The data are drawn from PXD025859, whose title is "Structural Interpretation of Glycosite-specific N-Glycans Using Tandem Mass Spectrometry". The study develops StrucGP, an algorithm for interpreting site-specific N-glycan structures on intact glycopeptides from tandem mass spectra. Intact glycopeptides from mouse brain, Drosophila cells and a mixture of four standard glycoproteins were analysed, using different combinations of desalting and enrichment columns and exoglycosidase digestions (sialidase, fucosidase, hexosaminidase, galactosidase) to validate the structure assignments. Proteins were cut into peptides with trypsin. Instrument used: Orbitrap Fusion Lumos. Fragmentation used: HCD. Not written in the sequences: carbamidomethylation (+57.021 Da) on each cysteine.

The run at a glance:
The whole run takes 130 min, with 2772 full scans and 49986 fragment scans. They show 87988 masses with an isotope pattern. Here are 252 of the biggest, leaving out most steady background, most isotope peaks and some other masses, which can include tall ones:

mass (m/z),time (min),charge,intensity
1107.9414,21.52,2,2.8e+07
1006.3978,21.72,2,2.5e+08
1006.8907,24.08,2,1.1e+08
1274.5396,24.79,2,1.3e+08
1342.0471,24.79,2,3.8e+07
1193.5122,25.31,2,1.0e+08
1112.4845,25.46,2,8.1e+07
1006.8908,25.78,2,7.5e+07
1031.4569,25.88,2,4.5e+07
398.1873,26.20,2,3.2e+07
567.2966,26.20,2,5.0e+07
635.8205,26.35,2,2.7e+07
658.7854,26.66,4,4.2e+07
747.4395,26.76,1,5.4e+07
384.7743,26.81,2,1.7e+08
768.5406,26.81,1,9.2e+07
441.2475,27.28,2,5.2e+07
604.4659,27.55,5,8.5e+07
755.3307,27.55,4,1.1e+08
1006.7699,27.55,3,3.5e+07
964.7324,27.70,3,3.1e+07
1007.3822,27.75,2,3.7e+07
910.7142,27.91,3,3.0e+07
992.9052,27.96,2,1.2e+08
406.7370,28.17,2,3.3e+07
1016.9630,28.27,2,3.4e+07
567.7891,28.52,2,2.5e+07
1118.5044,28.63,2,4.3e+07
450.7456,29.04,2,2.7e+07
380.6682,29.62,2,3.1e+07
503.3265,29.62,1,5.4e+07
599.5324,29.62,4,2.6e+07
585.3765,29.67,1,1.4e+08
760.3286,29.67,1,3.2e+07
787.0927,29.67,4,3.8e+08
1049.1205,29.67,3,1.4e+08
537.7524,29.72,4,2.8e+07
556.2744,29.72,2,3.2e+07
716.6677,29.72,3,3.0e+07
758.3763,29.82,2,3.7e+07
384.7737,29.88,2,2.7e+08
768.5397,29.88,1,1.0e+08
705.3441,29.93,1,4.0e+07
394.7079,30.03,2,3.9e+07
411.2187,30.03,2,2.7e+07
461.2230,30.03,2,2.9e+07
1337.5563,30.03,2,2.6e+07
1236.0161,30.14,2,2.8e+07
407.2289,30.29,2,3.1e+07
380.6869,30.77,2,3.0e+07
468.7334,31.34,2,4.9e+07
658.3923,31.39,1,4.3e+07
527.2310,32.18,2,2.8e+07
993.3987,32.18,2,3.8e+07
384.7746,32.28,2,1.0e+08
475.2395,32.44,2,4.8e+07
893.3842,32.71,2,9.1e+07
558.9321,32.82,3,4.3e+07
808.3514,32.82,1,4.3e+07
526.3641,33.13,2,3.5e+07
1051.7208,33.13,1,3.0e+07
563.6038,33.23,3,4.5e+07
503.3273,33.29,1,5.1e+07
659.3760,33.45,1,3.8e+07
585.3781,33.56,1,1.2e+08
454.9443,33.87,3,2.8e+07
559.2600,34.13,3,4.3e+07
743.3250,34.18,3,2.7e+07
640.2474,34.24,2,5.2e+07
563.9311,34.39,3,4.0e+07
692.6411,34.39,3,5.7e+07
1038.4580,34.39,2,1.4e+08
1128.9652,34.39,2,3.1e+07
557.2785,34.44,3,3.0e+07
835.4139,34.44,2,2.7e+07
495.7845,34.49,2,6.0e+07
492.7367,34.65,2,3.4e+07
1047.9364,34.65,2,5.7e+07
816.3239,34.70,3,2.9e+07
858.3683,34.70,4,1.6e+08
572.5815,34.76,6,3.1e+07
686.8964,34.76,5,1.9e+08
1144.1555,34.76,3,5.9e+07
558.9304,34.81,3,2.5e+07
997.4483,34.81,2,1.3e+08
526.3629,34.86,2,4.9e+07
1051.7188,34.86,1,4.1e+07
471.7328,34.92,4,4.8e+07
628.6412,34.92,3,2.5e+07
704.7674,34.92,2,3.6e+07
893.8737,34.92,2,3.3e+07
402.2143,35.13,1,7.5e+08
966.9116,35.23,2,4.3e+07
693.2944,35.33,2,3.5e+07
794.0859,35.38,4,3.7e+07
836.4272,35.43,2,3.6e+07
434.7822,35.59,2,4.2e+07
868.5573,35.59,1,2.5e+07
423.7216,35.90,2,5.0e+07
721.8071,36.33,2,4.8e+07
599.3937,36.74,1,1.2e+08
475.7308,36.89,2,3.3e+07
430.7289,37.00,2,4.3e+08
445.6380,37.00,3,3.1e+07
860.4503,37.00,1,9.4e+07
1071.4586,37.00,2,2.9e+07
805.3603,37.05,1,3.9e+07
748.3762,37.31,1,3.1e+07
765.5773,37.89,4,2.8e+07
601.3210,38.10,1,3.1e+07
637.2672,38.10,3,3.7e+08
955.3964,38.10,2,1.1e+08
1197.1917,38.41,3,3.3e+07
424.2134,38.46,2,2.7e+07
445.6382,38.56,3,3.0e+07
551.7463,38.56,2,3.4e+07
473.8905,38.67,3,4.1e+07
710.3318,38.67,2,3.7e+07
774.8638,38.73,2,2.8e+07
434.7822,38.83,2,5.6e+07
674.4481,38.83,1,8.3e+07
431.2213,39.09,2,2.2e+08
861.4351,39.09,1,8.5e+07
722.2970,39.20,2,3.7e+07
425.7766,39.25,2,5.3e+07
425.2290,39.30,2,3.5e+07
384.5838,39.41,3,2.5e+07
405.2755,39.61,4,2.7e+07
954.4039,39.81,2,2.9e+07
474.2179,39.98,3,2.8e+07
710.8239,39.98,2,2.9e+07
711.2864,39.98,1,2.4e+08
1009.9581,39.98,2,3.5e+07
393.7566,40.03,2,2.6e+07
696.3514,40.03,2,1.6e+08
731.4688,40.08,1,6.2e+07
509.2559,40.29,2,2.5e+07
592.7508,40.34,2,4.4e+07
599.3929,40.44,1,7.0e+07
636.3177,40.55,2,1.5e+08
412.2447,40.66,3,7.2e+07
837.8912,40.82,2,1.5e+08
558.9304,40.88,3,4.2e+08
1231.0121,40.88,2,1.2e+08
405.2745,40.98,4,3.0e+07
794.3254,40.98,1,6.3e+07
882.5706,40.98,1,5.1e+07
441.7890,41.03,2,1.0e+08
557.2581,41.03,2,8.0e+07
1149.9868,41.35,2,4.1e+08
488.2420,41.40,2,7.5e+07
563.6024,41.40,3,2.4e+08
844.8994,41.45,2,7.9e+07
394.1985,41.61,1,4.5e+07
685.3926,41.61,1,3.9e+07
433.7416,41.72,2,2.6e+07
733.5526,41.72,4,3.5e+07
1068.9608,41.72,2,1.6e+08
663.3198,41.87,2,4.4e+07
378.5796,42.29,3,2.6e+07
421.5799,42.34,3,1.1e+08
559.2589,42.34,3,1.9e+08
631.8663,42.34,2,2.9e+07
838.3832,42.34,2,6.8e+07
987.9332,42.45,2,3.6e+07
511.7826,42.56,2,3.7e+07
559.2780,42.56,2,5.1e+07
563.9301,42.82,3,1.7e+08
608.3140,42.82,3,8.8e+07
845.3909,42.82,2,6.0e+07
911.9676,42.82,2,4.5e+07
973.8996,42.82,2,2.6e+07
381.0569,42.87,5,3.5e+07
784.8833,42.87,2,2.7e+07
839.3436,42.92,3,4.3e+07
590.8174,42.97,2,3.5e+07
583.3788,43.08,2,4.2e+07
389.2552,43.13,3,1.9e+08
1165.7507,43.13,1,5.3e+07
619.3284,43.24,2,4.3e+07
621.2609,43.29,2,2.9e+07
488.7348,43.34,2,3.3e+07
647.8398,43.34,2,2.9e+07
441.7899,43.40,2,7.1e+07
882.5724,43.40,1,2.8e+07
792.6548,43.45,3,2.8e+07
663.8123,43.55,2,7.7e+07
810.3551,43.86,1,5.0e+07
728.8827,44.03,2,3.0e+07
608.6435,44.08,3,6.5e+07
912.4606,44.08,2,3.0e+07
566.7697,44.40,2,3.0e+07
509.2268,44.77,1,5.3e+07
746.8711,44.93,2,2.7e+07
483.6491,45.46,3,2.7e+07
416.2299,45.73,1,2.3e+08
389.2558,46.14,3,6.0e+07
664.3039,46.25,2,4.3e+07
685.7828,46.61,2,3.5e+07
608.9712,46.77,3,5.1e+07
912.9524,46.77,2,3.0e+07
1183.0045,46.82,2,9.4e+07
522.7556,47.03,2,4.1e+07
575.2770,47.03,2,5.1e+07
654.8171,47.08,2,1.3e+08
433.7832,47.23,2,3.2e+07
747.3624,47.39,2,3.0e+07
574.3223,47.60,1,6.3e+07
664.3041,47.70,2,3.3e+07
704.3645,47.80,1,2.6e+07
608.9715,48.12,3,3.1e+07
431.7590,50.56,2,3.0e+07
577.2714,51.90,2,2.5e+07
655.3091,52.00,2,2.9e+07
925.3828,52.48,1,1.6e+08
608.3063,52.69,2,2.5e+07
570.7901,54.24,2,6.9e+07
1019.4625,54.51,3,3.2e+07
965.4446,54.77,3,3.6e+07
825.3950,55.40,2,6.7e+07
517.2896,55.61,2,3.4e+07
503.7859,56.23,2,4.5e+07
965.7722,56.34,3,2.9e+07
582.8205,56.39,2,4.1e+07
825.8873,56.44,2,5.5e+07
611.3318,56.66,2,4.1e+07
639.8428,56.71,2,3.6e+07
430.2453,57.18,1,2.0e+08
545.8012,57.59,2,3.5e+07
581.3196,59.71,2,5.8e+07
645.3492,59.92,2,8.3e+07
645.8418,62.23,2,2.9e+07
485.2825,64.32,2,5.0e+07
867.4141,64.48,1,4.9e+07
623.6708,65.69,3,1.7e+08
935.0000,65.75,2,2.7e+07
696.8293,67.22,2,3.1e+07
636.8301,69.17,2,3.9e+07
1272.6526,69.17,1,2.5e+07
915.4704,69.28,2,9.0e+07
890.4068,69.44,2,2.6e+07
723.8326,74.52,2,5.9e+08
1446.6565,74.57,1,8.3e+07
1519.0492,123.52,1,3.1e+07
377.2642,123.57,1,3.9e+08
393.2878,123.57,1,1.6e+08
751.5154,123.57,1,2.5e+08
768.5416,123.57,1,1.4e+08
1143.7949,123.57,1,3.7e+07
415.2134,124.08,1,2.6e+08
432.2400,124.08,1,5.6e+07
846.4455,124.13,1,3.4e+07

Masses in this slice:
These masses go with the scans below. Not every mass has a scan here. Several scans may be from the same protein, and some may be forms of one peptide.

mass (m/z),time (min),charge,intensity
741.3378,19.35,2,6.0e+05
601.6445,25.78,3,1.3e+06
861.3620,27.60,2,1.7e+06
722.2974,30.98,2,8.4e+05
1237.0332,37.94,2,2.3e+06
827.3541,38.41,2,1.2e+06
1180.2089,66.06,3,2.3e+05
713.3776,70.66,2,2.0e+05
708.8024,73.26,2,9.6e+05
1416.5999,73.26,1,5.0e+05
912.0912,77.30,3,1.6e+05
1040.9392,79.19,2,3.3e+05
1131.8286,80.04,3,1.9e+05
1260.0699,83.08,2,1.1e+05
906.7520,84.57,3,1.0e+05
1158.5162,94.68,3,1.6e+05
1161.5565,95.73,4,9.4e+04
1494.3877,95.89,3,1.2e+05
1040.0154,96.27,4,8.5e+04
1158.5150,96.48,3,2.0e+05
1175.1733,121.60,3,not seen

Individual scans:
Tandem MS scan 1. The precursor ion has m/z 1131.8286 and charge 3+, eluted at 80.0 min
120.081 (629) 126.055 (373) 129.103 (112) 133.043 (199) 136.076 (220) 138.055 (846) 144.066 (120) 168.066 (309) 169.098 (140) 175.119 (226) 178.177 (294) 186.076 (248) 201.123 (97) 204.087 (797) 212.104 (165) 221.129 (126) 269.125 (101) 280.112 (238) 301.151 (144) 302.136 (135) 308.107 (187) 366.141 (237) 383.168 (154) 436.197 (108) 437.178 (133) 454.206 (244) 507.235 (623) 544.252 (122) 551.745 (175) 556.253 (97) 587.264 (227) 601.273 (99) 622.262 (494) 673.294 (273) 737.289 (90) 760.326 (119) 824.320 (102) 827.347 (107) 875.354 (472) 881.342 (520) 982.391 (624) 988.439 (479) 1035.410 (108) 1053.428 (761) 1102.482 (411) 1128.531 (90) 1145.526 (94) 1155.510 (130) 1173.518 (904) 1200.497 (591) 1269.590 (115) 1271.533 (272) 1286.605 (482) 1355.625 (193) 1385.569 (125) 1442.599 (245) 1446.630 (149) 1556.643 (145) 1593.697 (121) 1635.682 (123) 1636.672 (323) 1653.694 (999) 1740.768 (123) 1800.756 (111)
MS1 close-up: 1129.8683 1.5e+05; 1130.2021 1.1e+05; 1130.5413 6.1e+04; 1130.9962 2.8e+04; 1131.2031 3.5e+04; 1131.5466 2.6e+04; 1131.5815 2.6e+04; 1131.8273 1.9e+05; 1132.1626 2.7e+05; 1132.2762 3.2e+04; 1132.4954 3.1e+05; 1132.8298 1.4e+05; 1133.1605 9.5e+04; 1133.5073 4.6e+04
Peak labels: {"1653.694": "y16", "1173.518": "b11", "1053.428": "y10", "120.081": "F immonium", "982.391": "y9", "507.235": "y4", "1200.497": "y11", "881.342": "y8", "622.262": "y5", "1286.605": "b12", "988.439": "b9", "875.354": "b8", "1102.482": "b10", "1636.672": "y16-NH3", "673.294": "b6", "1271.533": "y12", "1442.599": "y14", "454.206": "PNGNA internal", "280.112": "CF-CO internal", "587.264": "b11++", "175.119": "y1", "133.043": "C(cam) immonium", "308.107": "CF internal", "551.745": "b10++", "212.104": "PN internal", "383.168": "PNGN internal", "1446.630": "b13", "1556.643": "y15", "1155.510": "b11-H2O", "221.129": "a2", "1385.569": "y13", "1635.682": "y16-H2O", "1740.768": "b15", "544.252": "b5", "1593.697": "b14", "760.326": "b7", "1800.756": "y17", "436.197": "y3", "1035.410": "y10-H2O", "827.347": "y16++", "824.320": "y7", "269.125": "PNG internal", "601.273": "PNGNAF internal", "1145.526": "a11", "737.289": "y6"}
Candidate peptides:
#1 TFTGHESDINAICFFPNGNAFATGSDDATCR 99%
Protein: Guanine nucleotide-binding protein G(I)/G(S)/G(T) subunit beta-1 (Gnb1, P62874)

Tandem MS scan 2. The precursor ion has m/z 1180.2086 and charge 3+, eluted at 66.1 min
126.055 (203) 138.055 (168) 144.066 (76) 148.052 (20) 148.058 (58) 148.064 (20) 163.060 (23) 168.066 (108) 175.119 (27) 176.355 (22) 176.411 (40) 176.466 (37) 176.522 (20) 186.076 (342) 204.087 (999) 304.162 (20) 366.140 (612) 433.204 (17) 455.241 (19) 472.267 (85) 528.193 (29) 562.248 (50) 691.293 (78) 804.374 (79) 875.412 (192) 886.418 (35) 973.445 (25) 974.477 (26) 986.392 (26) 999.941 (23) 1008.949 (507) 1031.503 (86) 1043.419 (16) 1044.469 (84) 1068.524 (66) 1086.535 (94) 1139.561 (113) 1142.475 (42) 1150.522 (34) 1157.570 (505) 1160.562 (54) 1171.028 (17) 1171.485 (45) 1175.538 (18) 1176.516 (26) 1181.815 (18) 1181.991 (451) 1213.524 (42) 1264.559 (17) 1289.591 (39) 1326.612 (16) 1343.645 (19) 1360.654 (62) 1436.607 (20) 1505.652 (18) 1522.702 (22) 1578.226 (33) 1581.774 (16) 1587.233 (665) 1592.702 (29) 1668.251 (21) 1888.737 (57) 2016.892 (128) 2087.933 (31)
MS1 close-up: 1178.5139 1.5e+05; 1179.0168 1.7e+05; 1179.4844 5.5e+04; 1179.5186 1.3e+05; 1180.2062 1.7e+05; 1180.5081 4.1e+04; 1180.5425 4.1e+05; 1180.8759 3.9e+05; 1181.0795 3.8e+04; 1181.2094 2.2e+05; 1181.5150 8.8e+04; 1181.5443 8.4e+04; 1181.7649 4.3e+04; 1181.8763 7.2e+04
Peak labels: {"204.087": "ox HexNAc", "1587.233": "Y0++", "366.140": "ox HexHexNAc", "1008.949": "y18++", "1157.570": "b11", "186.076": "ox HexNAc-H2O", "875.412": "y7", "138.055": "ox HexNAc fragment", "2016.892": "y18", "1139.561": "b11-H2O", "168.066": "ox HexNAc-2H2O", "1086.535": "b10", "1031.503": "y9", "1044.469": "y19++", "804.374": "y6", "691.293": "y5", "144.066": "ox HexNAc fragment", "1068.524": "b10-H2O", "562.248": "y4", "1289.591": "y11", "886.418": "b8", "2087.933": "y19", "1592.702": "y14", "175.119": "y1", "974.477": "y8", "973.445": "b9", "999.941": "y18-H2O++", "304.162": "y2", "1505.652": "y13", "433.204": "y3", "1581.774": "b15"}
Candidate peptides:
#1 TPLESETQSIAPPTESSEEEGVALEEEER plus O-linked sugar of composition HexNAc1Hex1 (+365.132 Da), site not determined 90%
Protein: Brevican core protein (Bcan, Q61361)

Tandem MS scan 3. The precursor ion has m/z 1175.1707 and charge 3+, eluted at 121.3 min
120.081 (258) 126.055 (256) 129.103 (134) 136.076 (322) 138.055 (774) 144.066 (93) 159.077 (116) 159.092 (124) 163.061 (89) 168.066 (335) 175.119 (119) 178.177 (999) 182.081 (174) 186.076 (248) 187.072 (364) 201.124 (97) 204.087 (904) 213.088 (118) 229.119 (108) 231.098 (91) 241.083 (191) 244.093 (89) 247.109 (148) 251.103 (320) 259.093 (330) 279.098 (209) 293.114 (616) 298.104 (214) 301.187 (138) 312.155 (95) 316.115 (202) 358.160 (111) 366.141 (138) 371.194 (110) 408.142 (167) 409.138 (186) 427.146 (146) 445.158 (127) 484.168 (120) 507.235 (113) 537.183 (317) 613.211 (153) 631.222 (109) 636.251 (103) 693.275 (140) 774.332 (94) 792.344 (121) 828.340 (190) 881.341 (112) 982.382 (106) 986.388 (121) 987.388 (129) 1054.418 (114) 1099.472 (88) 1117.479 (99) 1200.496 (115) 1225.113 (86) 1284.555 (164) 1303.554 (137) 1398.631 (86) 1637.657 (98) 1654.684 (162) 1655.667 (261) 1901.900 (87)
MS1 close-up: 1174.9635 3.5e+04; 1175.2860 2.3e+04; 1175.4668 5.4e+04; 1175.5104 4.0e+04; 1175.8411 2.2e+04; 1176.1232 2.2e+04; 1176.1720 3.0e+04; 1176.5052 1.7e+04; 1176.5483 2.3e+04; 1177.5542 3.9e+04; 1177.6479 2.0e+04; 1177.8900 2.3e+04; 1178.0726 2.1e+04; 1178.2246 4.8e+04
Against scan 1, the neutral mass is about 130.03 Da heavier. The peaks in common include scan 1's y1, y4, y8, y9 and y11.
Peak labels: {"120.081": "F immonium", "1284.555": "b12-H2O", "1654.684": "y16", "987.388": "b9-H2O M+1", "986.388": "b9-H2O", "175.119": "y1", "213.088": "b2-H2O", "1200.496": "y11", "507.235": "y4", "881.341": "y8", "982.382": "y9", "1117.479": "b10", "1637.657": "y16-NH3", "231.098": "b2", "1099.472": "b10-H2O", "1398.631": "b13-NH3"}
Candidate peptides:
#1 Q[Deamidated]TFTGHESDINAICFFPN[Deamidated]GNAFATGSDDATCR 60%
#2 Q[Deamidated]TFTGHESDINAICFFPNGN[Deamidated]AFATGSDDATCR 20%
The fragments leave the site open.
Protein: Guanine nucleotide-binding protein G(I)/G(S)/G(T) subunit beta-1 (Gnb1, P62874)

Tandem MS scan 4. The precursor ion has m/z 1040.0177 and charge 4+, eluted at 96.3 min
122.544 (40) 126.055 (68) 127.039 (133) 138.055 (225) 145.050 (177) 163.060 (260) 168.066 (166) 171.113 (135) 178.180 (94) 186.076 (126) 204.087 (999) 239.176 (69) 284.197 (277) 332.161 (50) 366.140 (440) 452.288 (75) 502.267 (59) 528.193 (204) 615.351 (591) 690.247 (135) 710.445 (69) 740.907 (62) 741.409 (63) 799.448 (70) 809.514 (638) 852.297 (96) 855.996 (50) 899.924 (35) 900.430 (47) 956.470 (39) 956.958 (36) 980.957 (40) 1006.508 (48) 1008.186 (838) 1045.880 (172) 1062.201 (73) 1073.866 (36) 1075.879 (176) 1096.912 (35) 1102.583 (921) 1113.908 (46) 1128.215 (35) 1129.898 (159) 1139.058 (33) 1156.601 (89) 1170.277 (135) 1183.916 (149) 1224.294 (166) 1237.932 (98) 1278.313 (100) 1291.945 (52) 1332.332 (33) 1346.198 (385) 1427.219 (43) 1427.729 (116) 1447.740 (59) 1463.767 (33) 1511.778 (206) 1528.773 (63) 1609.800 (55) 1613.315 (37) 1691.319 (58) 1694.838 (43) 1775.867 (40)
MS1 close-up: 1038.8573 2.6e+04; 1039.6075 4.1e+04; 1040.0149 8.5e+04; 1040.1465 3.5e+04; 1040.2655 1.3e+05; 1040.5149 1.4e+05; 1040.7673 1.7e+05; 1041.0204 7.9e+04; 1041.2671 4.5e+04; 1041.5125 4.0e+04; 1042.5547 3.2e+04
Peak labels: -
Candidate peptides: none found

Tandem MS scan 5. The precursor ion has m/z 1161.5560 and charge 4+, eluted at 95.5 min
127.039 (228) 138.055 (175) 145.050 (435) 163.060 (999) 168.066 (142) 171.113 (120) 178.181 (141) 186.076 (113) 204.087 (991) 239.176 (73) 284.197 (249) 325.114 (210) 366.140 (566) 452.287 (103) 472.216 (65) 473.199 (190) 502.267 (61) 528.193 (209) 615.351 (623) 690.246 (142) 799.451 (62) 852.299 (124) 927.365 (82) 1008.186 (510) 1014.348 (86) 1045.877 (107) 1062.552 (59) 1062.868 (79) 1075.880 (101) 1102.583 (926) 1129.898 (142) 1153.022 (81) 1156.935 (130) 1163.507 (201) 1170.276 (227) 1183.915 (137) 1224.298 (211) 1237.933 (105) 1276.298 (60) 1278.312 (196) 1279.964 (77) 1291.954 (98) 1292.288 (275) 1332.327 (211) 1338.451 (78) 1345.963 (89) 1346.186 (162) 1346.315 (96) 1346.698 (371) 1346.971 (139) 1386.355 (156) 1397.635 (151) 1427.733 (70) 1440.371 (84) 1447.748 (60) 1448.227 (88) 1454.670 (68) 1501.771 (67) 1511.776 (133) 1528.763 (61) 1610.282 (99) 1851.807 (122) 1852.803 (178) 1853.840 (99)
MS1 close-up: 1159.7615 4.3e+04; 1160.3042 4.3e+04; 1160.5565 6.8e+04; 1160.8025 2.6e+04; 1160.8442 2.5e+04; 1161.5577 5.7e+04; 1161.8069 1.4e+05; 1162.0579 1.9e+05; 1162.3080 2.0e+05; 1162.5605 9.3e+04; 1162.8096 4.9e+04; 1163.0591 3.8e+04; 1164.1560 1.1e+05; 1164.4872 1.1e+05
Peak labels: -
Candidate peptides: unassigned

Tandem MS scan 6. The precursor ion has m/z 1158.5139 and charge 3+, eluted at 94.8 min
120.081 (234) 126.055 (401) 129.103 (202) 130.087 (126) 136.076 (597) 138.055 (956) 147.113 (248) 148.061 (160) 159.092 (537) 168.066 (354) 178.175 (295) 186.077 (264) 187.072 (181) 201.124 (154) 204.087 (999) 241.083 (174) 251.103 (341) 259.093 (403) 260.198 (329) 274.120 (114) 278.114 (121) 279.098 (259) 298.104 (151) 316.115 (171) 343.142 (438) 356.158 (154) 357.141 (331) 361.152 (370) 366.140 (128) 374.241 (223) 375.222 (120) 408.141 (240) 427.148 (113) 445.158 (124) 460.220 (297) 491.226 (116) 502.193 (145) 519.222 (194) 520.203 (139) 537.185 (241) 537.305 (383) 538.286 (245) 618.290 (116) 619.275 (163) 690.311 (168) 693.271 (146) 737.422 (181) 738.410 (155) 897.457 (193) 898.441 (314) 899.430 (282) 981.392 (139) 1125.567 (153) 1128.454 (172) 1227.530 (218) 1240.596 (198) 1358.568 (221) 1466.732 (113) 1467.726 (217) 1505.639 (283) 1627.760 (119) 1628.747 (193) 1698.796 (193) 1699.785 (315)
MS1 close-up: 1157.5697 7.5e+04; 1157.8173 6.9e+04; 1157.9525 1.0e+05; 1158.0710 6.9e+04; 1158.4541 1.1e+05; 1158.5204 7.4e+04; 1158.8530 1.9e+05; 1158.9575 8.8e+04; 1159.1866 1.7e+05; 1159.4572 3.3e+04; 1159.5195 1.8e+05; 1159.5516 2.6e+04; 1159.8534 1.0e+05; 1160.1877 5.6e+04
Peak labels: {"136.076": "Y immonium", "159.092": "W immonium", "343.142": "b3-H2O", "537.305": "y4", "361.152": "b3", "357.141": "PSGN[Deamidated] internal", "260.198": "y2", "1699.785": "y15 M+1", "460.220": "b4", "899.430": "y16++", "147.113": "y1", "374.241": "y3", "1467.726": "y13", "129.103": "y1-H2O", "1240.596": "y10", "897.457": "y7", "1698.796": "y15", "737.422": "y6", "619.275": "PSGN[Deamidated]YV internal", "1125.567": "y9", "520.203": "PSGN[Deamidated]Y internal", "130.087": "y1-NH3", "1627.760": "y14"}
Candidate peptides:
#1 SSWVMTCAYAPSGN[Deamidated]YVACGGLDN[Deamidated]ICSIYNLK 85%
Protein: Guanine nucleotide-binding protein G(I)/G(S)/G(T) subunit beta-1 (Gnb1, P62874) (or a close relative)

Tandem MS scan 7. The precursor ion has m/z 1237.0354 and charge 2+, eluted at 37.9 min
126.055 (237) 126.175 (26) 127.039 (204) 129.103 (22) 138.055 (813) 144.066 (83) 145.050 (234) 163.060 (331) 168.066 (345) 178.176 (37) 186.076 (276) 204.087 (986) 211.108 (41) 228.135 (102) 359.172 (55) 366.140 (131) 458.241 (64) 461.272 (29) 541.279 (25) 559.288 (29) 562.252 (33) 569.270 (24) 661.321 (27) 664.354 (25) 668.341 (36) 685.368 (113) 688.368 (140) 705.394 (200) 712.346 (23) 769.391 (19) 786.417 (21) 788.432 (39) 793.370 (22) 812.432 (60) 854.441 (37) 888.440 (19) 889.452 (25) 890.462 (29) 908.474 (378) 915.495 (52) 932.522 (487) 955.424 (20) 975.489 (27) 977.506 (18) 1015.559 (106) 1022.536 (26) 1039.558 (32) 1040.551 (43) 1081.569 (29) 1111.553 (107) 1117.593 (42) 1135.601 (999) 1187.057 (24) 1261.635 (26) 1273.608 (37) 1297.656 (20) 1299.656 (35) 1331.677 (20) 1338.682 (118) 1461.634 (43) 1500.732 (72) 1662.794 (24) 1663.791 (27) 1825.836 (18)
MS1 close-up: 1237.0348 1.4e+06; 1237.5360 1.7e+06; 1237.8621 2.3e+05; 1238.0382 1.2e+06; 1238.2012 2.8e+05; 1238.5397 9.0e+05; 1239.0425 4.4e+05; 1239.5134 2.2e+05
Peak labels: {"1135.601": "Y1", "204.087": "ox HexNAc", "138.055": "ox HexNAc fragment", "932.522": "Y0", "168.066": "ox HexNAc-2H2O", "186.076": "ox HexNAc-H2O", "705.394": "y6", "688.368": "y6-NH3", "366.140": "ox HexHexNAc", "1338.682": "Y2", "685.368": "b6", "228.135": "b2", "144.066": "ox HexNAc fragment", "1500.732": "Y3", "458.241": "PFNV internal", "359.172": "PFN internal", "211.108": "b2-NH3", "668.341": "b6-NH3", "559.288": "PFNVT internal", "461.272": "y4", "1663.791": "Y4 M+1", "569.270": "b5-NH3", "1662.794": "Y4", "129.103": "y1-H2O", "786.417": "b7", "769.391": "b7-NH3"}
Candidate peptides:
#1 VQPFN[Glycan:HexNAc2Hex7]VTK 90%
Protein: Lysosome-associated membrane glycoprotein 2 (Lamp2, P17047)

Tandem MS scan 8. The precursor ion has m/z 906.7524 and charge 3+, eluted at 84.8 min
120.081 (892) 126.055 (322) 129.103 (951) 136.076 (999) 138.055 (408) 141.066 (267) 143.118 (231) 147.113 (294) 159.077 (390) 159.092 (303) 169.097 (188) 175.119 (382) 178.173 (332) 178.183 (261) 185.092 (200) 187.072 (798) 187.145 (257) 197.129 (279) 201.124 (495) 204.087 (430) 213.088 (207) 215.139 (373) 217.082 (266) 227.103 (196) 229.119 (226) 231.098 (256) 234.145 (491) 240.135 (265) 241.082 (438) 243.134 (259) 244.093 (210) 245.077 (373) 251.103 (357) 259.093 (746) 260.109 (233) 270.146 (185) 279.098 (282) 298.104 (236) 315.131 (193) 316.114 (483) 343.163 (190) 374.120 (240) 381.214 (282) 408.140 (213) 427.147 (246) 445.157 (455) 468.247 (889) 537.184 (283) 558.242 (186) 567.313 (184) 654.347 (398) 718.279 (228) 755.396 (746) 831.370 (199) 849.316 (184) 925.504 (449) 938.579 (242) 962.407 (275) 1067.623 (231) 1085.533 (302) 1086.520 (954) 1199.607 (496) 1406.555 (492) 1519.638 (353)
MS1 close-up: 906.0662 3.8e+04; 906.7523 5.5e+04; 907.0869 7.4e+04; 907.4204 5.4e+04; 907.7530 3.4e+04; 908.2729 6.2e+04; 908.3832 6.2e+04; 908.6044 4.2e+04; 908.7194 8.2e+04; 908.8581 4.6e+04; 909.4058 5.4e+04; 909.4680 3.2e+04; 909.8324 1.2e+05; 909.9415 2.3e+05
Peak labels: {"136.076": "Y immonium", "129.103": "y1-H2O", "120.081": "F immonium", "468.247": "y4", "187.072": "b2", "259.093": "Q[Deamidated]E internal", "755.396": "y7", "1406.555": "b12", "234.145": "y2", "316.114": "b3", "445.157": "b4", "925.504": "y9", "241.082": "Q[Deamidated]E-H2O internal", "654.347": "y6", "159.077": "a2", "245.077": "DQ[Deamidated] internal", "215.139": "IT internal", "251.103": "YS internal", "1519.638": "b13", "1085.533": "y10", "147.113": "y1", "381.214": "y3", "197.129": "IT-H2O internal", "217.082": "DQ[Deamidated]-CO internal", "243.134": "EL internal", "187.145": "IT-CO internal", "231.098": "Q[Deamidated]E-CO internal", "427.147": "b4-H2O", "374.120": "DQ[Deamidated]E internal", "298.104": "b3-H2O", "343.163": "DNI internal", "558.242": "b5", "567.313": "y5"}
Candidate peptides:
#1 ADQ[Deamidated]ELMTYSHDNIICGITSVSFSK as its M+1 isotope 85%
Protein: Guanine nucleotide-binding protein G(I)/G(S)/G(T) subunit beta-1 (Gnb1, P62874)

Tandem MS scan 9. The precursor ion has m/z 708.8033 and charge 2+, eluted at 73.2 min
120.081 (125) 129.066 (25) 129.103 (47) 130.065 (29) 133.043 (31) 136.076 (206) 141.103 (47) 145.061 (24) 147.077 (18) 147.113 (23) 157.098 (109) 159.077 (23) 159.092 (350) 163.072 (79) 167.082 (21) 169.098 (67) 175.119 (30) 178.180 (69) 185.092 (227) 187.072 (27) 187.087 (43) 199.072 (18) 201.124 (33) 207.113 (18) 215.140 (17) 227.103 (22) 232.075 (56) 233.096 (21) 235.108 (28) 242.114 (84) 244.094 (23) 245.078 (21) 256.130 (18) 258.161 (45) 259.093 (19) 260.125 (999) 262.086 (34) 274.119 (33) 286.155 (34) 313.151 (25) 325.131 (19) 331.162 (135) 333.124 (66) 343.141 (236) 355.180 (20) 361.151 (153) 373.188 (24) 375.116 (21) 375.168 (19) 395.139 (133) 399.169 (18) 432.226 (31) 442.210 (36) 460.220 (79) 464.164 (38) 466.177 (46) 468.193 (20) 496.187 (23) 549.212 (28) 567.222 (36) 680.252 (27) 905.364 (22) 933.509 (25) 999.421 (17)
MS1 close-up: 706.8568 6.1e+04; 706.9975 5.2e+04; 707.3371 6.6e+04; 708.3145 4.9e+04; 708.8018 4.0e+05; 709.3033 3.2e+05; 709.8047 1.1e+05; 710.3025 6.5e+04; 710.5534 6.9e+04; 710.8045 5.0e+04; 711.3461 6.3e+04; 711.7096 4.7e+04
Peak labels: {"260.125": "y3", "159.092": "W immonium", "343.141": "b3-H2O", "185.092": "PS internal", "136.076": "Y immonium", "361.151": "b3", "331.162": "y4", "395.139": "CAY internal", "157.098": "PS-CO internal", "242.114": "y3-H2O", "163.072": "y2", "460.220": "b4", "169.098": "AP internal", "333.124": "TCA internal", "232.075": "CA internal", "141.103": "AP-CO internal", "466.177": "CAYA internal", "258.161": "WV-CO internal", "464.164": "MTCA internal", "442.210": "b4-H2O", "262.086": "TC internal", "286.155": "WV internal", "274.119": "SW internal", "432.226": "a4", "133.043": "C(cam) immonium", "235.108": "AY internal", "313.151": "y4-H2O", "373.188": "SWV internal", "145.061": "y2-H2O", "496.187": "TCAY internal", "905.364": "b8-H2O", "233.096": "MT internal", "167.082": "PS-H2O internal", "355.180": "SWV-H2O internal", "147.077": "a2", "256.130": "APS internal", "207.113": "AY-CO internal"}
Candidate peptides:
#1 SSWVMTCAYAPSG 90%
Protein: Guanine nucleotide-binding protein G(I)/G(S)/G(T) subunit beta-1 (Gnb1, P62874) (or a close relative)

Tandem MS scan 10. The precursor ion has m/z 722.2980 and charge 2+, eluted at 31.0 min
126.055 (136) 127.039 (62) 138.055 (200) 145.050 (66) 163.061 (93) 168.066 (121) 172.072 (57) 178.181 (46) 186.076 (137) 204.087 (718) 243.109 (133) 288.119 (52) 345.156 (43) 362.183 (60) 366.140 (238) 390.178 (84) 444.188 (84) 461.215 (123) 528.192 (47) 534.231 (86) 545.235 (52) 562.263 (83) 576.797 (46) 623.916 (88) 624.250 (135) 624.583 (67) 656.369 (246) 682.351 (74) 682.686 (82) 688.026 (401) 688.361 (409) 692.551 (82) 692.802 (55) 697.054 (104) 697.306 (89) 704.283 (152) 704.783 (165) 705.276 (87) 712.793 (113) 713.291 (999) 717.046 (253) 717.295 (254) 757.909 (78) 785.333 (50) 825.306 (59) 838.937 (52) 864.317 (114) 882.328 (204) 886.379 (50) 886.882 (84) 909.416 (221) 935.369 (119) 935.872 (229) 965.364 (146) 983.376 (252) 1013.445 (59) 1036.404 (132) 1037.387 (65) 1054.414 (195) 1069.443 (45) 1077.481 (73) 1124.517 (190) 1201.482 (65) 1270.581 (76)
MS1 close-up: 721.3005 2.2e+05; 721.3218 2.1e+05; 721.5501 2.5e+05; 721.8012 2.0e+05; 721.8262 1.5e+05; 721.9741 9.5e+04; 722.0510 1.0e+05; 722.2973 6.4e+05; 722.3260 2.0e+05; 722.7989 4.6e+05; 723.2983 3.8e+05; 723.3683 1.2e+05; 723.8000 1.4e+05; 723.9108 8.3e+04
Peak labels: -
Candidate peptides: not identified

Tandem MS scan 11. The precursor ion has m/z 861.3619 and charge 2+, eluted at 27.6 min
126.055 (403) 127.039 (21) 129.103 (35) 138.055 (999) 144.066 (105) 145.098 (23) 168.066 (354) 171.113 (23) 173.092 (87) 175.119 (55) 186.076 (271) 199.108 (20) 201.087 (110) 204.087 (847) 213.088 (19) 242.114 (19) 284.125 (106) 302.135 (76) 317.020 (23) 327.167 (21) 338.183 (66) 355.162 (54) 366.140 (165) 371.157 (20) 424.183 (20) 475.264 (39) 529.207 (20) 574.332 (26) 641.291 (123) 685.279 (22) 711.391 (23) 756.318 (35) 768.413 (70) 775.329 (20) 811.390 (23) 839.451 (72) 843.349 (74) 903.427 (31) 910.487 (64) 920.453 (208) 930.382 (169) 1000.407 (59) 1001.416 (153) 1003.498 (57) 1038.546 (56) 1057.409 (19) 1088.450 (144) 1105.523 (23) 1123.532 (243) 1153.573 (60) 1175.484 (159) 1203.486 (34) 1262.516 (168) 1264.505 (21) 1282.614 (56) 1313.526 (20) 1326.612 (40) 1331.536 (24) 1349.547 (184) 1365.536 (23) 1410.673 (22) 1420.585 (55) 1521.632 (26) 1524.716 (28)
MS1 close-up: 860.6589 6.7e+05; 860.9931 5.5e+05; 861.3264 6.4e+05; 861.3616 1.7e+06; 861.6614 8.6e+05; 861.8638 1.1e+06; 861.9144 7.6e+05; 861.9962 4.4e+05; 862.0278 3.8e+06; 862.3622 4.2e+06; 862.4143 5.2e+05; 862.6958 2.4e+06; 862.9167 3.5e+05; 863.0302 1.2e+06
Peak labels: {"1349.547": "y13", "930.382": "y8", "1262.516": "y12", "1175.484": "y11", "1001.416": "y9", "1088.450": "y10", "641.291": "y5", "201.087": "b2", "284.125": "b3-H2O", "173.092": "a2", "302.135": "b3", "843.349": "y7", "338.183": "y2", "175.119": "y1", "1420.585": "y14", "355.162": "b4-H2O", "756.318": "y6", "1521.632": "y15", "1331.536": "y13-H2O"}
Candidate peptides:
#1 AETASSSSASSDSSQ[Deamidated]YR 95%
Protein: Phospholipid phosphatase-related protein type 3 (Plppr3, Q7TPB0)

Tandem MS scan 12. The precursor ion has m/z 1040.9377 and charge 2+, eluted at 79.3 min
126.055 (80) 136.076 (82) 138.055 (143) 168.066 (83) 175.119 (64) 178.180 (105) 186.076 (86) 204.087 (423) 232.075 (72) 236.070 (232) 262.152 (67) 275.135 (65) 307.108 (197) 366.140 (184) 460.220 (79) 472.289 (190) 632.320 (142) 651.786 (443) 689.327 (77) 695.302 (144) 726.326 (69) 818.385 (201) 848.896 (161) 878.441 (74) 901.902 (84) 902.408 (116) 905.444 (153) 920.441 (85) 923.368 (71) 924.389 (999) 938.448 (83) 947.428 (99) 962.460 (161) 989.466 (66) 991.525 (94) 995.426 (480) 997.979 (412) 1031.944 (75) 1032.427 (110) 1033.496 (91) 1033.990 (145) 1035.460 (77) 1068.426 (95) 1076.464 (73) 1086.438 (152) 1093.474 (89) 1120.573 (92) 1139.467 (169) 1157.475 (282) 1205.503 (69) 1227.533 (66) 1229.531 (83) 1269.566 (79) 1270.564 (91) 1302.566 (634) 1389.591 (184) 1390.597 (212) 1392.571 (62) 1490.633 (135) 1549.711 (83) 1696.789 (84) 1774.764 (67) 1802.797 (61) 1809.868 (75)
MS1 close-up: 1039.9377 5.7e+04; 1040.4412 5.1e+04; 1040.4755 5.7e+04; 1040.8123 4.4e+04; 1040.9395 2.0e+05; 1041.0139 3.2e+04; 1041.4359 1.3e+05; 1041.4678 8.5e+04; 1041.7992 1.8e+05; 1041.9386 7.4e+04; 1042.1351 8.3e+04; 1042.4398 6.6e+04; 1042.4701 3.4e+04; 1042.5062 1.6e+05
Relative to scan 9, the neutral mass is about 664.27 Da heavier. Recurring here: scan 9's b4. Shifted by that mass: that scan's y3 to 924.389 (y9 here), y4 to 995.426 (y10 here).
Peak labels: {"924.389": "y9", "995.426": "y10", "1157.475": "b10", "236.070": "y2", "307.108": "y3", "1139.467": "b10-H2O", "1086.438": "b9", "1032.427": "p-NH3++", "1068.426": "b9-H2O", "1229.531": "y12", "136.076": "Y immonium", "460.220": "b4", "923.368": "b8", "1774.764": "b16"}
Candidate peptides:
#1 SSWVMTCAYAPSGNYVACG 90%
Protein: Guanine nucleotide-binding protein G(I)/G(S)/G(T) subunit beta-1 (Gnb1, P62874) (or a close relative)

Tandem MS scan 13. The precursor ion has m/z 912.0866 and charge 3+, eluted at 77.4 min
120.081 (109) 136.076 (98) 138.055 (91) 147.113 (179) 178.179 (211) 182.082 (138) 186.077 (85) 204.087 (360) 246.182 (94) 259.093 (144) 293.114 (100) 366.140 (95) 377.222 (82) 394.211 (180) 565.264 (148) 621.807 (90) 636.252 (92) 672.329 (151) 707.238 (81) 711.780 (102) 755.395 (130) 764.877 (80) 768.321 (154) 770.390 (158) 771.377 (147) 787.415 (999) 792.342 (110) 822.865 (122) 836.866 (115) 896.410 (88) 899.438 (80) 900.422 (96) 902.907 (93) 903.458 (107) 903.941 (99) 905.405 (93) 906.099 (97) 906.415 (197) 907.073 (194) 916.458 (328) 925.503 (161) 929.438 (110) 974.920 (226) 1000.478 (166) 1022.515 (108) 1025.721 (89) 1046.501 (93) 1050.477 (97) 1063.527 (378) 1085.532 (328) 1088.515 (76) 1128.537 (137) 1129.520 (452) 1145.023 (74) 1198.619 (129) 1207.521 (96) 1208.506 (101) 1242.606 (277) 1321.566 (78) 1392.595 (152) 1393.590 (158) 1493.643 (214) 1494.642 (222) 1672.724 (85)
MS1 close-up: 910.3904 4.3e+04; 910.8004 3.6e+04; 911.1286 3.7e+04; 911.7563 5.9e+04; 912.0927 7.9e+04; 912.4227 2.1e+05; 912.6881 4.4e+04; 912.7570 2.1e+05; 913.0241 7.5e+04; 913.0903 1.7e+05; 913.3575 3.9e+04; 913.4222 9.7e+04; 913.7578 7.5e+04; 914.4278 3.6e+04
Peak labels: {"1085.532": "y10", "147.113": "y1", "925.503": "y9", "768.321": "b13++", "755.395": "y7", "1198.619": "y11", "120.081": "F immonium", "711.780": "b12++", "136.076": "Y immonium", "1088.515": "y19++"}
Candidate peptides:
#1 ADQ[Deamidated]ELM[Oxidation]TYSHDNIICGITSVSFSK as its M+1 isotope 55%
#2 ADQELM[Oxidation]TYSHDN[Deamidated]IICGITSVSFSK as its M+1 isotope 25%
Protein: Guanine nucleotide-binding protein G(I)/G(S)/G(T) subunit beta-1 (Gnb1, P62874), if the peptide is right

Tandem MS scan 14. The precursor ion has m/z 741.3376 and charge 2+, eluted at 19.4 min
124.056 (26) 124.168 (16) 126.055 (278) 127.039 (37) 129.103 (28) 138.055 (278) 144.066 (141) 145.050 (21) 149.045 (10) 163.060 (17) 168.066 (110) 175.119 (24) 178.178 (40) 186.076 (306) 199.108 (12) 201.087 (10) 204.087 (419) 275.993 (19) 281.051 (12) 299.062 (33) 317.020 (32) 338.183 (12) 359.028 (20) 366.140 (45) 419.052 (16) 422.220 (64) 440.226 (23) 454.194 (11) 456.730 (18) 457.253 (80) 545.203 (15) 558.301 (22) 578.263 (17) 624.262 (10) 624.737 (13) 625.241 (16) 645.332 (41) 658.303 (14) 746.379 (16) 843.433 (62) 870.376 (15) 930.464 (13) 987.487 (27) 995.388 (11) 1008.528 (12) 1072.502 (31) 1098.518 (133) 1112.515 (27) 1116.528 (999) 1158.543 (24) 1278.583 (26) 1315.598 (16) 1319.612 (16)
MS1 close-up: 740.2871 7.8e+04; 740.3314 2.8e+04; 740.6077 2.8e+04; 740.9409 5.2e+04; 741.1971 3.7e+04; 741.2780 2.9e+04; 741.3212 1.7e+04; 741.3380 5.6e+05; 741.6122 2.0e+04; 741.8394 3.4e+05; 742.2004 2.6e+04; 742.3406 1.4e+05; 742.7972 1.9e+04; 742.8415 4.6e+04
Peak labels: {"1116.528": "Y0", "204.087": "ox HexNAc", "186.076": "ox HexNAc-H2O", "138.055": "ox HexNAc fragment", "144.066": "ox HexNAc fragment", "168.066": "ox HexNAc-2H2O", "457.253": "y5", "422.220": "y9++", "843.433": "y9", "366.140": "ox HexHexNAc", "645.332": "y7", "987.487": "y11", "175.119": "y1", "440.226": "y5-NH3", "558.301": "y6", "456.730": "y10-H2O++", "1319.612": "Y1", "746.379": "y8", "930.464": "y10", "199.108": "PT internal", "454.194": "b5-H2O"}
Candidate peptides:
#1 EGSPTSTPGGAR and O-linked sugar of composition HexNAc1Hex1 (+365.132 Da), position not fixed by the fragments 90%
Protein: Brevican core protein (Bcan, Q61361)

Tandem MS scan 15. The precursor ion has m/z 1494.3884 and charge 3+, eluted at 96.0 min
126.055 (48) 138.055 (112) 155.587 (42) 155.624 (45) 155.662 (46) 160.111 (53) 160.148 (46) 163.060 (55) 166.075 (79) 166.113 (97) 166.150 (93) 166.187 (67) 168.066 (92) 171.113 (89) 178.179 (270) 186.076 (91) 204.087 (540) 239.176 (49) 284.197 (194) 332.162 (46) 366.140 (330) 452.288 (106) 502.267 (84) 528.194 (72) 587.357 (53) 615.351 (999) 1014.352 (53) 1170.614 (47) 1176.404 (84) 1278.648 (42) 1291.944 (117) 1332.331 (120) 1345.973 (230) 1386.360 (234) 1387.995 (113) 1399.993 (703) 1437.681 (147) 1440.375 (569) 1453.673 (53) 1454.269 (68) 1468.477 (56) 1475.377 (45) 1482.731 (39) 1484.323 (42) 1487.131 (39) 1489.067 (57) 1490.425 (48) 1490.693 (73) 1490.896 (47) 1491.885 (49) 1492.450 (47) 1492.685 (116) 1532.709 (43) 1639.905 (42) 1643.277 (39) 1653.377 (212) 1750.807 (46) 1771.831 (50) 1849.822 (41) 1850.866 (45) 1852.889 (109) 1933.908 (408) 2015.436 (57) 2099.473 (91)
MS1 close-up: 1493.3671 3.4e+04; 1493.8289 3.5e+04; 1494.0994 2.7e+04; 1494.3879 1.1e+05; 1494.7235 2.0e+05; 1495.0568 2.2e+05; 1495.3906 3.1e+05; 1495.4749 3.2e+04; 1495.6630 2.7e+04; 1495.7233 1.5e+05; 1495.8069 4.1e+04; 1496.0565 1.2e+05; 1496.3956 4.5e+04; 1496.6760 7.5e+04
Peak labels: -
Candidate peptides: not identified

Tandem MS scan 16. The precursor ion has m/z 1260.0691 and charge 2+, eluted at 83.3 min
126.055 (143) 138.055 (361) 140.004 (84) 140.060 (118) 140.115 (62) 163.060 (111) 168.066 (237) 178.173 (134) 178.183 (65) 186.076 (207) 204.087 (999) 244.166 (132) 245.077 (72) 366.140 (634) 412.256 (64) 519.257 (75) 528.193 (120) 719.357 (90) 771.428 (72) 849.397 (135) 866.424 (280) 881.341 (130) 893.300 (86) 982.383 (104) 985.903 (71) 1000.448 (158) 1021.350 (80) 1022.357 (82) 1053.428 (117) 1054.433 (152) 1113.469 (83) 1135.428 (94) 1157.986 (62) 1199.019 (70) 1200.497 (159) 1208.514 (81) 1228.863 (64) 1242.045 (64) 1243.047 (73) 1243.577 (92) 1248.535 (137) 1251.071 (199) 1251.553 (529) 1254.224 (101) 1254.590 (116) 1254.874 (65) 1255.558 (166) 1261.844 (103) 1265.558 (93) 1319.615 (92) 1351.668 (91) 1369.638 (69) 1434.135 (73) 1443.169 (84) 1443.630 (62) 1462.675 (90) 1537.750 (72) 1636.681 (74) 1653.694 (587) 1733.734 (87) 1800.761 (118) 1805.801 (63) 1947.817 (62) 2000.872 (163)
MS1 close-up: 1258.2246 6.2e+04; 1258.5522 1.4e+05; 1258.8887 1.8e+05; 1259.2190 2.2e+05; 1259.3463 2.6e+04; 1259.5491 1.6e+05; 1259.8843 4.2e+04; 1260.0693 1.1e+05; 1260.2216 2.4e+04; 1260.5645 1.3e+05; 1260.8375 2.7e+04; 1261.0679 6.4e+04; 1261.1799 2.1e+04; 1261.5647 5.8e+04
Compared with scan 1, this peptide measures about 874.34 Da lighter. Recurring here: that scan's y8, y9, y10, y11, y16 and y17. Shifted by that mass: scan 1's b12 to 412.256 (b4 here), b14 to 719.357 (b6 here), b15 to 866.424 (b7 here).
Peak labels: {"1653.694": "y16", "1251.553": "p-NH3++", "866.424": "b7", "1200.497": "y11", "1054.433": "y19++", "849.397": "b7-NH3", "881.341": "y8", "1800.761": "y17", "1053.428": "y10", "982.383": "y9", "1319.615": "b12", "719.357": "b6", "1636.681": "y16-NH3", "412.256": "b4", "1947.817": "y18"}
Candidate peptides:
#1 INAICFFPNGNAFATGSDDATCR 90%
Protein: Guanine nucleotide-binding protein G(I)/G(S)/G(T) subunit beta-1 (Gnb1, P62874)

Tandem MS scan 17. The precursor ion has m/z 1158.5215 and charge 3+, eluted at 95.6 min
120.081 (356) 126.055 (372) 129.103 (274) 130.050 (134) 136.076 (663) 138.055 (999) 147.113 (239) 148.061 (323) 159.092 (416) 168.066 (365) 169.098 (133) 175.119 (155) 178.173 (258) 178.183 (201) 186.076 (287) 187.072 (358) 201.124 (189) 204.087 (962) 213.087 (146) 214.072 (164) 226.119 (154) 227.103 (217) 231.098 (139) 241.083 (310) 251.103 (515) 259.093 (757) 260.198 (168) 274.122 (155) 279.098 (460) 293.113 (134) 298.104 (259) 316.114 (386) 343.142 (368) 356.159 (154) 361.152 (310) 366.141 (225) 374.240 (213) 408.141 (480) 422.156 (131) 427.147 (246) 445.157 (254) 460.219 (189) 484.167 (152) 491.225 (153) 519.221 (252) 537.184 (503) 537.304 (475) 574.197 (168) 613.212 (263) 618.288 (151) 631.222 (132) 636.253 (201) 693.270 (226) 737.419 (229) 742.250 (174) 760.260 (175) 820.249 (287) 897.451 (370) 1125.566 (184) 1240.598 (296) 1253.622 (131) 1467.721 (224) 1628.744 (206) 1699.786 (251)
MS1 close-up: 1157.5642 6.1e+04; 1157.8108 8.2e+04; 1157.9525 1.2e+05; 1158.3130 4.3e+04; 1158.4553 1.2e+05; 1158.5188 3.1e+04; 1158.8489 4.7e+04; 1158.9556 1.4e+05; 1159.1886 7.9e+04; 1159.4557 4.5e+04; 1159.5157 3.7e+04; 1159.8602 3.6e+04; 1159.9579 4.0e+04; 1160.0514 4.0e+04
Peak labels: {"136.076": "Y immonium", "537.304": "y4", "159.092": "W immonium", "897.451": "y7", "343.142": "b3-H2O", "361.152": "b3", "1240.598": "y10", "129.103": "y1-H2O", "519.221": "PSGNY internal", "147.113": "y1", "737.419": "y6", "1467.721": "y13", "374.240": "y3", "460.219": "b4", "1125.566": "y9", "260.198": "y2", "356.159": "PSGN internal", "618.288": "PSGNYV internal"}
Candidate peptides:
#1 SSWVMTCAYAPSGNYVACGGLDN[Deamidated]ICSIYNLK as its M+1 isotope 85%
Protein: Guanine nucleotide-binding protein G(I)/G(S)/G(T) subunit beta-1 (Gnb1, P62874) (or a close relative)

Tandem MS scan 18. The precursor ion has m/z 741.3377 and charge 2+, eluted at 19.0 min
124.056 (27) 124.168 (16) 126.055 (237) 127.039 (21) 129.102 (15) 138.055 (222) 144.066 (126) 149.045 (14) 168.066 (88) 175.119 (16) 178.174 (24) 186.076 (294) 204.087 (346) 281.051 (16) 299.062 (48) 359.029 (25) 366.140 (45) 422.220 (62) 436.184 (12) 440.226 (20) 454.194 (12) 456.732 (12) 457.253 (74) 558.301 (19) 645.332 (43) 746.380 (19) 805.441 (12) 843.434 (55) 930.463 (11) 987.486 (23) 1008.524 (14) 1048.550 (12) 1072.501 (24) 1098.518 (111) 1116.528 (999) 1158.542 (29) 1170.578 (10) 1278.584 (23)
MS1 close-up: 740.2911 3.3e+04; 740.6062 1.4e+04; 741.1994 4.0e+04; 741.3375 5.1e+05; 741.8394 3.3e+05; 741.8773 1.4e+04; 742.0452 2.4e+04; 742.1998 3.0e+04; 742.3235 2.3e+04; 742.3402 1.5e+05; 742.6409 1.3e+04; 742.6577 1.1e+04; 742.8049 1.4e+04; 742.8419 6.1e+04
Peak labels: {"1116.528": "Y0", "204.087": "ox HexNAc", "186.076": "ox HexNAc-H2O", "138.055": "ox HexNAc fragment", "144.066": "ox HexNAc fragment", "168.066": "ox HexNAc-2H2O", "457.253": "y5", "422.220": "y9++", "843.434": "y9", "366.140": "ox HexHexNAc", "645.332": "y7", "987.486": "y11", "440.226": "y5-NH3", "746.380": "y8", "558.301": "y6", "175.119": "y1", "454.194": "b5-H2O", "456.732": "y10-H2O++", "930.463": "y10"}
Candidate peptides:
#1 EGSPTSTPGGAR with O-linked sugar of composition HexNAc1Hex1 (+365.132 Da) (unlocalised) 90%
Protein: Brevican core protein (Bcan, Q61361)

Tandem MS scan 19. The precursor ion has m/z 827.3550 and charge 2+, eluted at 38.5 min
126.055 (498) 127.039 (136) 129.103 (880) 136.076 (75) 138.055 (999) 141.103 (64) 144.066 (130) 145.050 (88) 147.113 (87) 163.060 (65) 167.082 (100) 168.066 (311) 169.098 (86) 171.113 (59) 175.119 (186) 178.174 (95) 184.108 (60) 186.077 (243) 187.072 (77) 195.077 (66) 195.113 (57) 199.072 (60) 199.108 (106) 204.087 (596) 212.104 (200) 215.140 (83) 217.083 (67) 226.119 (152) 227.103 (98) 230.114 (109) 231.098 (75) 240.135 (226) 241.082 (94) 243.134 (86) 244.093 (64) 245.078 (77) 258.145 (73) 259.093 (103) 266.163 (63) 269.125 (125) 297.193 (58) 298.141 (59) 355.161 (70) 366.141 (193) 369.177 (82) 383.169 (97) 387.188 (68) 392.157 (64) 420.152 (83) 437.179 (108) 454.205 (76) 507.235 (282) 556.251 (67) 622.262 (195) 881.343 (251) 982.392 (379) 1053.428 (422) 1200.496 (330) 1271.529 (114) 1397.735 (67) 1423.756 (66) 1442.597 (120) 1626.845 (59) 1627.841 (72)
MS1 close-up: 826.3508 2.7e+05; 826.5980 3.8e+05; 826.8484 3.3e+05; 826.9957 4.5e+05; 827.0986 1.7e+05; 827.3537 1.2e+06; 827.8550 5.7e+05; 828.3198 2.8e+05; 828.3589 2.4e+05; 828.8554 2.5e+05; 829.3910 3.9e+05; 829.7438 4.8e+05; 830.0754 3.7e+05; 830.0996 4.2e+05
Compared with scan 16, the neutral mass is about 865.43 Da lighter. The peaks in common include scan 16's y8, y9, y10 and y11.
Peak labels: {"1053.428": "y10", "982.392": "y9", "1200.496": "y11", "507.235": "y4", "881.343": "y8", "212.104": "b2", "622.262": "y5", "366.141": "b4-NH3", "175.119": "y1", "269.125": "b3", "1442.597": "y14", "1271.529": "y12", "230.114": "ATG internal", "437.179": "b5-NH3", "383.169": "b4", "454.205": "b5", "195.077": "b2-NH3", "184.108": "a2"}
Candidate peptides:
#1 PNGNAFATGSDDATCR 99%
Protein: Guanine nucleotide-binding protein G(I)/G(S)/G(T) subunit beta-1 (Gnb1, P62874)

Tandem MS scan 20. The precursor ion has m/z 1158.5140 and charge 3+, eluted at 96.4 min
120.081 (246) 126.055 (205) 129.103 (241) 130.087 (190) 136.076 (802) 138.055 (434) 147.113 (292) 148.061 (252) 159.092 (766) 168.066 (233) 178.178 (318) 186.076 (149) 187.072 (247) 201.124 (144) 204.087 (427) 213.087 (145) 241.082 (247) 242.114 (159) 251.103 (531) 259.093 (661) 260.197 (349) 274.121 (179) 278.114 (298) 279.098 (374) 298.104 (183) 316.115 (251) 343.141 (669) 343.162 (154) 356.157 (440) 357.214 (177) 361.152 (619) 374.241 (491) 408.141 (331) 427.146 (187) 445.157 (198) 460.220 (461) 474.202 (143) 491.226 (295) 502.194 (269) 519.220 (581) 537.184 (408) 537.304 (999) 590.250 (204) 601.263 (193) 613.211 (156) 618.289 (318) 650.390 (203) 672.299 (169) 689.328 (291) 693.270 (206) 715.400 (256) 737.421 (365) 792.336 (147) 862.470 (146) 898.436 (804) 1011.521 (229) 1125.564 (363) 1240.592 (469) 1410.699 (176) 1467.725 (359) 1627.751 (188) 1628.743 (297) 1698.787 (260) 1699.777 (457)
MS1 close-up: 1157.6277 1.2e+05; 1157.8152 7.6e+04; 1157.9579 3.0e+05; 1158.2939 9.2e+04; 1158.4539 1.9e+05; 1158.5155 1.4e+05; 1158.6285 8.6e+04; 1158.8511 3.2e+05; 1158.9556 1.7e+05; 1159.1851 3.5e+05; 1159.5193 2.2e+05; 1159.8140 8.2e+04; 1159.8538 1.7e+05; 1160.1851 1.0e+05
The same precursor as scan 6, but 2 min later. Shared peaks include scan 6's y3, y4, y6, y9, y10, y13, y14 and y15.
Peak labels: {"537.304": "y4", "136.076": "Y immonium", "159.092": "W immonium", "343.141": "b3-H2O", "361.152": "b3", "374.241": "y3", "1240.592": "y10", "460.220": "b4", "1699.777": "y15 M+1", "737.421": "y6", "1125.564": "y9", "1467.725": "y13", "260.197": "y2", "1628.743": "y14 M+1", "147.113": "y1", "1698.787": "y15", "129.103": "y1-H2O", "650.390": "y5", "130.087": "y1-NH3", "1627.751": "y14", "357.214": "y3-NH3", "1410.699": "y12", "242.114": "PSG internal", "343.162": "GGLD internal"}
Candidate peptides:
#1 SSWVMTCAYAPSGN[Deamidated]YVACGGLDN[Deamidated]ICSIYNLK 65%
#2 SSWVMTCAYAPSGNYVACGGLDN[Deamidated]ICSIYNLK as its M+1 isotope 5%
Deamidation and a 13C precursor both add about 1 Da.
Protein: Guanine nucleotide-binding protein G(I)/G(S)/G(T) subunit beta-1 (Gnb1, P62874) (or a close relative), if the peptide is right

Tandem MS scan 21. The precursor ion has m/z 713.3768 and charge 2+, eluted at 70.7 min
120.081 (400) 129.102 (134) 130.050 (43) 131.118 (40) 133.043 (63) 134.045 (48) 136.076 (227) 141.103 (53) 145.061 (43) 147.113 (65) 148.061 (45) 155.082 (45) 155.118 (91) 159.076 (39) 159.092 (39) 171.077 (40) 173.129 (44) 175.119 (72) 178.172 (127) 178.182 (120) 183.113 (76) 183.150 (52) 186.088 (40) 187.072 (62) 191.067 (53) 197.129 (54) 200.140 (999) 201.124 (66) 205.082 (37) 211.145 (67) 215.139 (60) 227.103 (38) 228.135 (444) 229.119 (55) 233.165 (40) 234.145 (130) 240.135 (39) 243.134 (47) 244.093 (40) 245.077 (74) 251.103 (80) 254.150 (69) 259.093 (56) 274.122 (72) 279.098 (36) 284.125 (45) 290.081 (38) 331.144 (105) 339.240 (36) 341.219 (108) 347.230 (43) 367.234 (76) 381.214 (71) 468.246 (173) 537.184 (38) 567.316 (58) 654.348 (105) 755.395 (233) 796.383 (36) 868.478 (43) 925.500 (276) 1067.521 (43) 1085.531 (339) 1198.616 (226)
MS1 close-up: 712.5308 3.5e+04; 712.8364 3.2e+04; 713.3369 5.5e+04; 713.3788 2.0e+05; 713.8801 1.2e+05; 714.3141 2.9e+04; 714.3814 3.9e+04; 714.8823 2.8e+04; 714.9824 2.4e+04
Peak labels: {"200.140": "a2", "228.135": "b2", "120.081": "F immonium", "1085.531": "y10", "925.500": "y9", "755.395": "y7", "1198.616": "y11", "468.246": "y4", "129.102": "y1-H2O", "234.145": "y2", "341.219": "b3", "331.144": "ICG internal", "654.348": "y6", "274.122": "IC internal", "381.214": "y3", "147.113": "y1", "133.043": "C(cam) immonium", "215.139": "IT internal", "567.316": "y5", "197.129": "IT-H2O internal", "868.478": "y8", "1067.521": "y10-H2O"}
Candidate peptides:
#1 NIICGITSVSFSK 99%
Protein: Guanine nucleotide-binding protein G(I)/G(S)/G(T) subunit beta-1 (Gnb1, P62874)

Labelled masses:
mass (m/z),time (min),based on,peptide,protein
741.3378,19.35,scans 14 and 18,"EGSPTSTPGGAR and O-linked sugar of composition HexNAc1Hex1 (+365.132 Da), position not fixed by the fragments",Bcan
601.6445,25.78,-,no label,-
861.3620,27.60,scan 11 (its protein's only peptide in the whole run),AETASSSSASSDSSQ[Deamidated]YR,Plppr3 (rests on one peptide)
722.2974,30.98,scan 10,no label,-
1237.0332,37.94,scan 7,VQPFN[Glycan:HexNAc2Hex7]VTK,Lamp2
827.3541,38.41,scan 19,PNGNAFATGSDDATCR,Gnb1
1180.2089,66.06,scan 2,TPLESETQSIAPPTESSEEEGVALEEEER with O-linked sugar of composition HexNAc1Hex1 (+365.132 Da) (unlocalised),Bcan
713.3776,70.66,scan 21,NIICGITSVSFSK,Gnb1
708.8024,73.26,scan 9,SSWVMTCAYAPSG,Gnb1 (or a close relative)
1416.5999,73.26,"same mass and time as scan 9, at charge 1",SSWVMTCAYAPSG,Gnb1 (or a close relative)
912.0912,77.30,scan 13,ADQ[Deamidated]ELM[Oxidation]TYSHDNIICGITSVSFSK as its M+1 isotope (uncertain),"Gnb1, if the peptide is right"
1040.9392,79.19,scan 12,SSWVMTCAYAPSGNYVACG,Gnb1 (or a close relative)
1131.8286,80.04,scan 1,TFTGHESDINAICFFPNGNAFATGSDDATCR,Gnb1
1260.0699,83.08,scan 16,INAICFFPNGNAFATGSDDATCR,Gnb1
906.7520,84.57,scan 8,ADQ[Deamidated]ELMTYSHDNIICGITSVSFSK as its M+1 isotope,Gnb1
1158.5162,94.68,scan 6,SSWVMTCAYAPSGN[Deamidated]YVACGGLDN[Deamidated]ICSIYNLK,Gnb1 (or a close relative)
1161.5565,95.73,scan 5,no label,-
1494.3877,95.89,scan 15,no label,-
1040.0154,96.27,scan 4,no label,-
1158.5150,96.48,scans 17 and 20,SSWVMTCAYAPSGNYVACGGLDN[Deamidated]ICSIYNLK as its M+1 isotope,Gnb1 (or a close relative)
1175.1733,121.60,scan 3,Q[Deamidated]TFTGHESDINAICFFPN[Deamidated]GNAFATGSDDATCR (site uncertain),Gnb1

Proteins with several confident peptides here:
- Scans 1, 3, 6, 8, 9, 12, 16, 17, 19 and 21: 9 peptides of Guanine nucleotide-binding protein G(I)/G(S)/G(T) subunit beta-1 (Gnb1, P62874). These scans cover residues 97-127, 220-251 and 257-280 of its 340 residues. 3 of the peptides could also come from a close relative. Scans 13 and 20 may belong here too.
- Scans 2, 14 and 18: 2 peptides of Brevican core protein (Bcan, Q61361). These scans cover residues 425-453 and 527-538 of its 883 residues.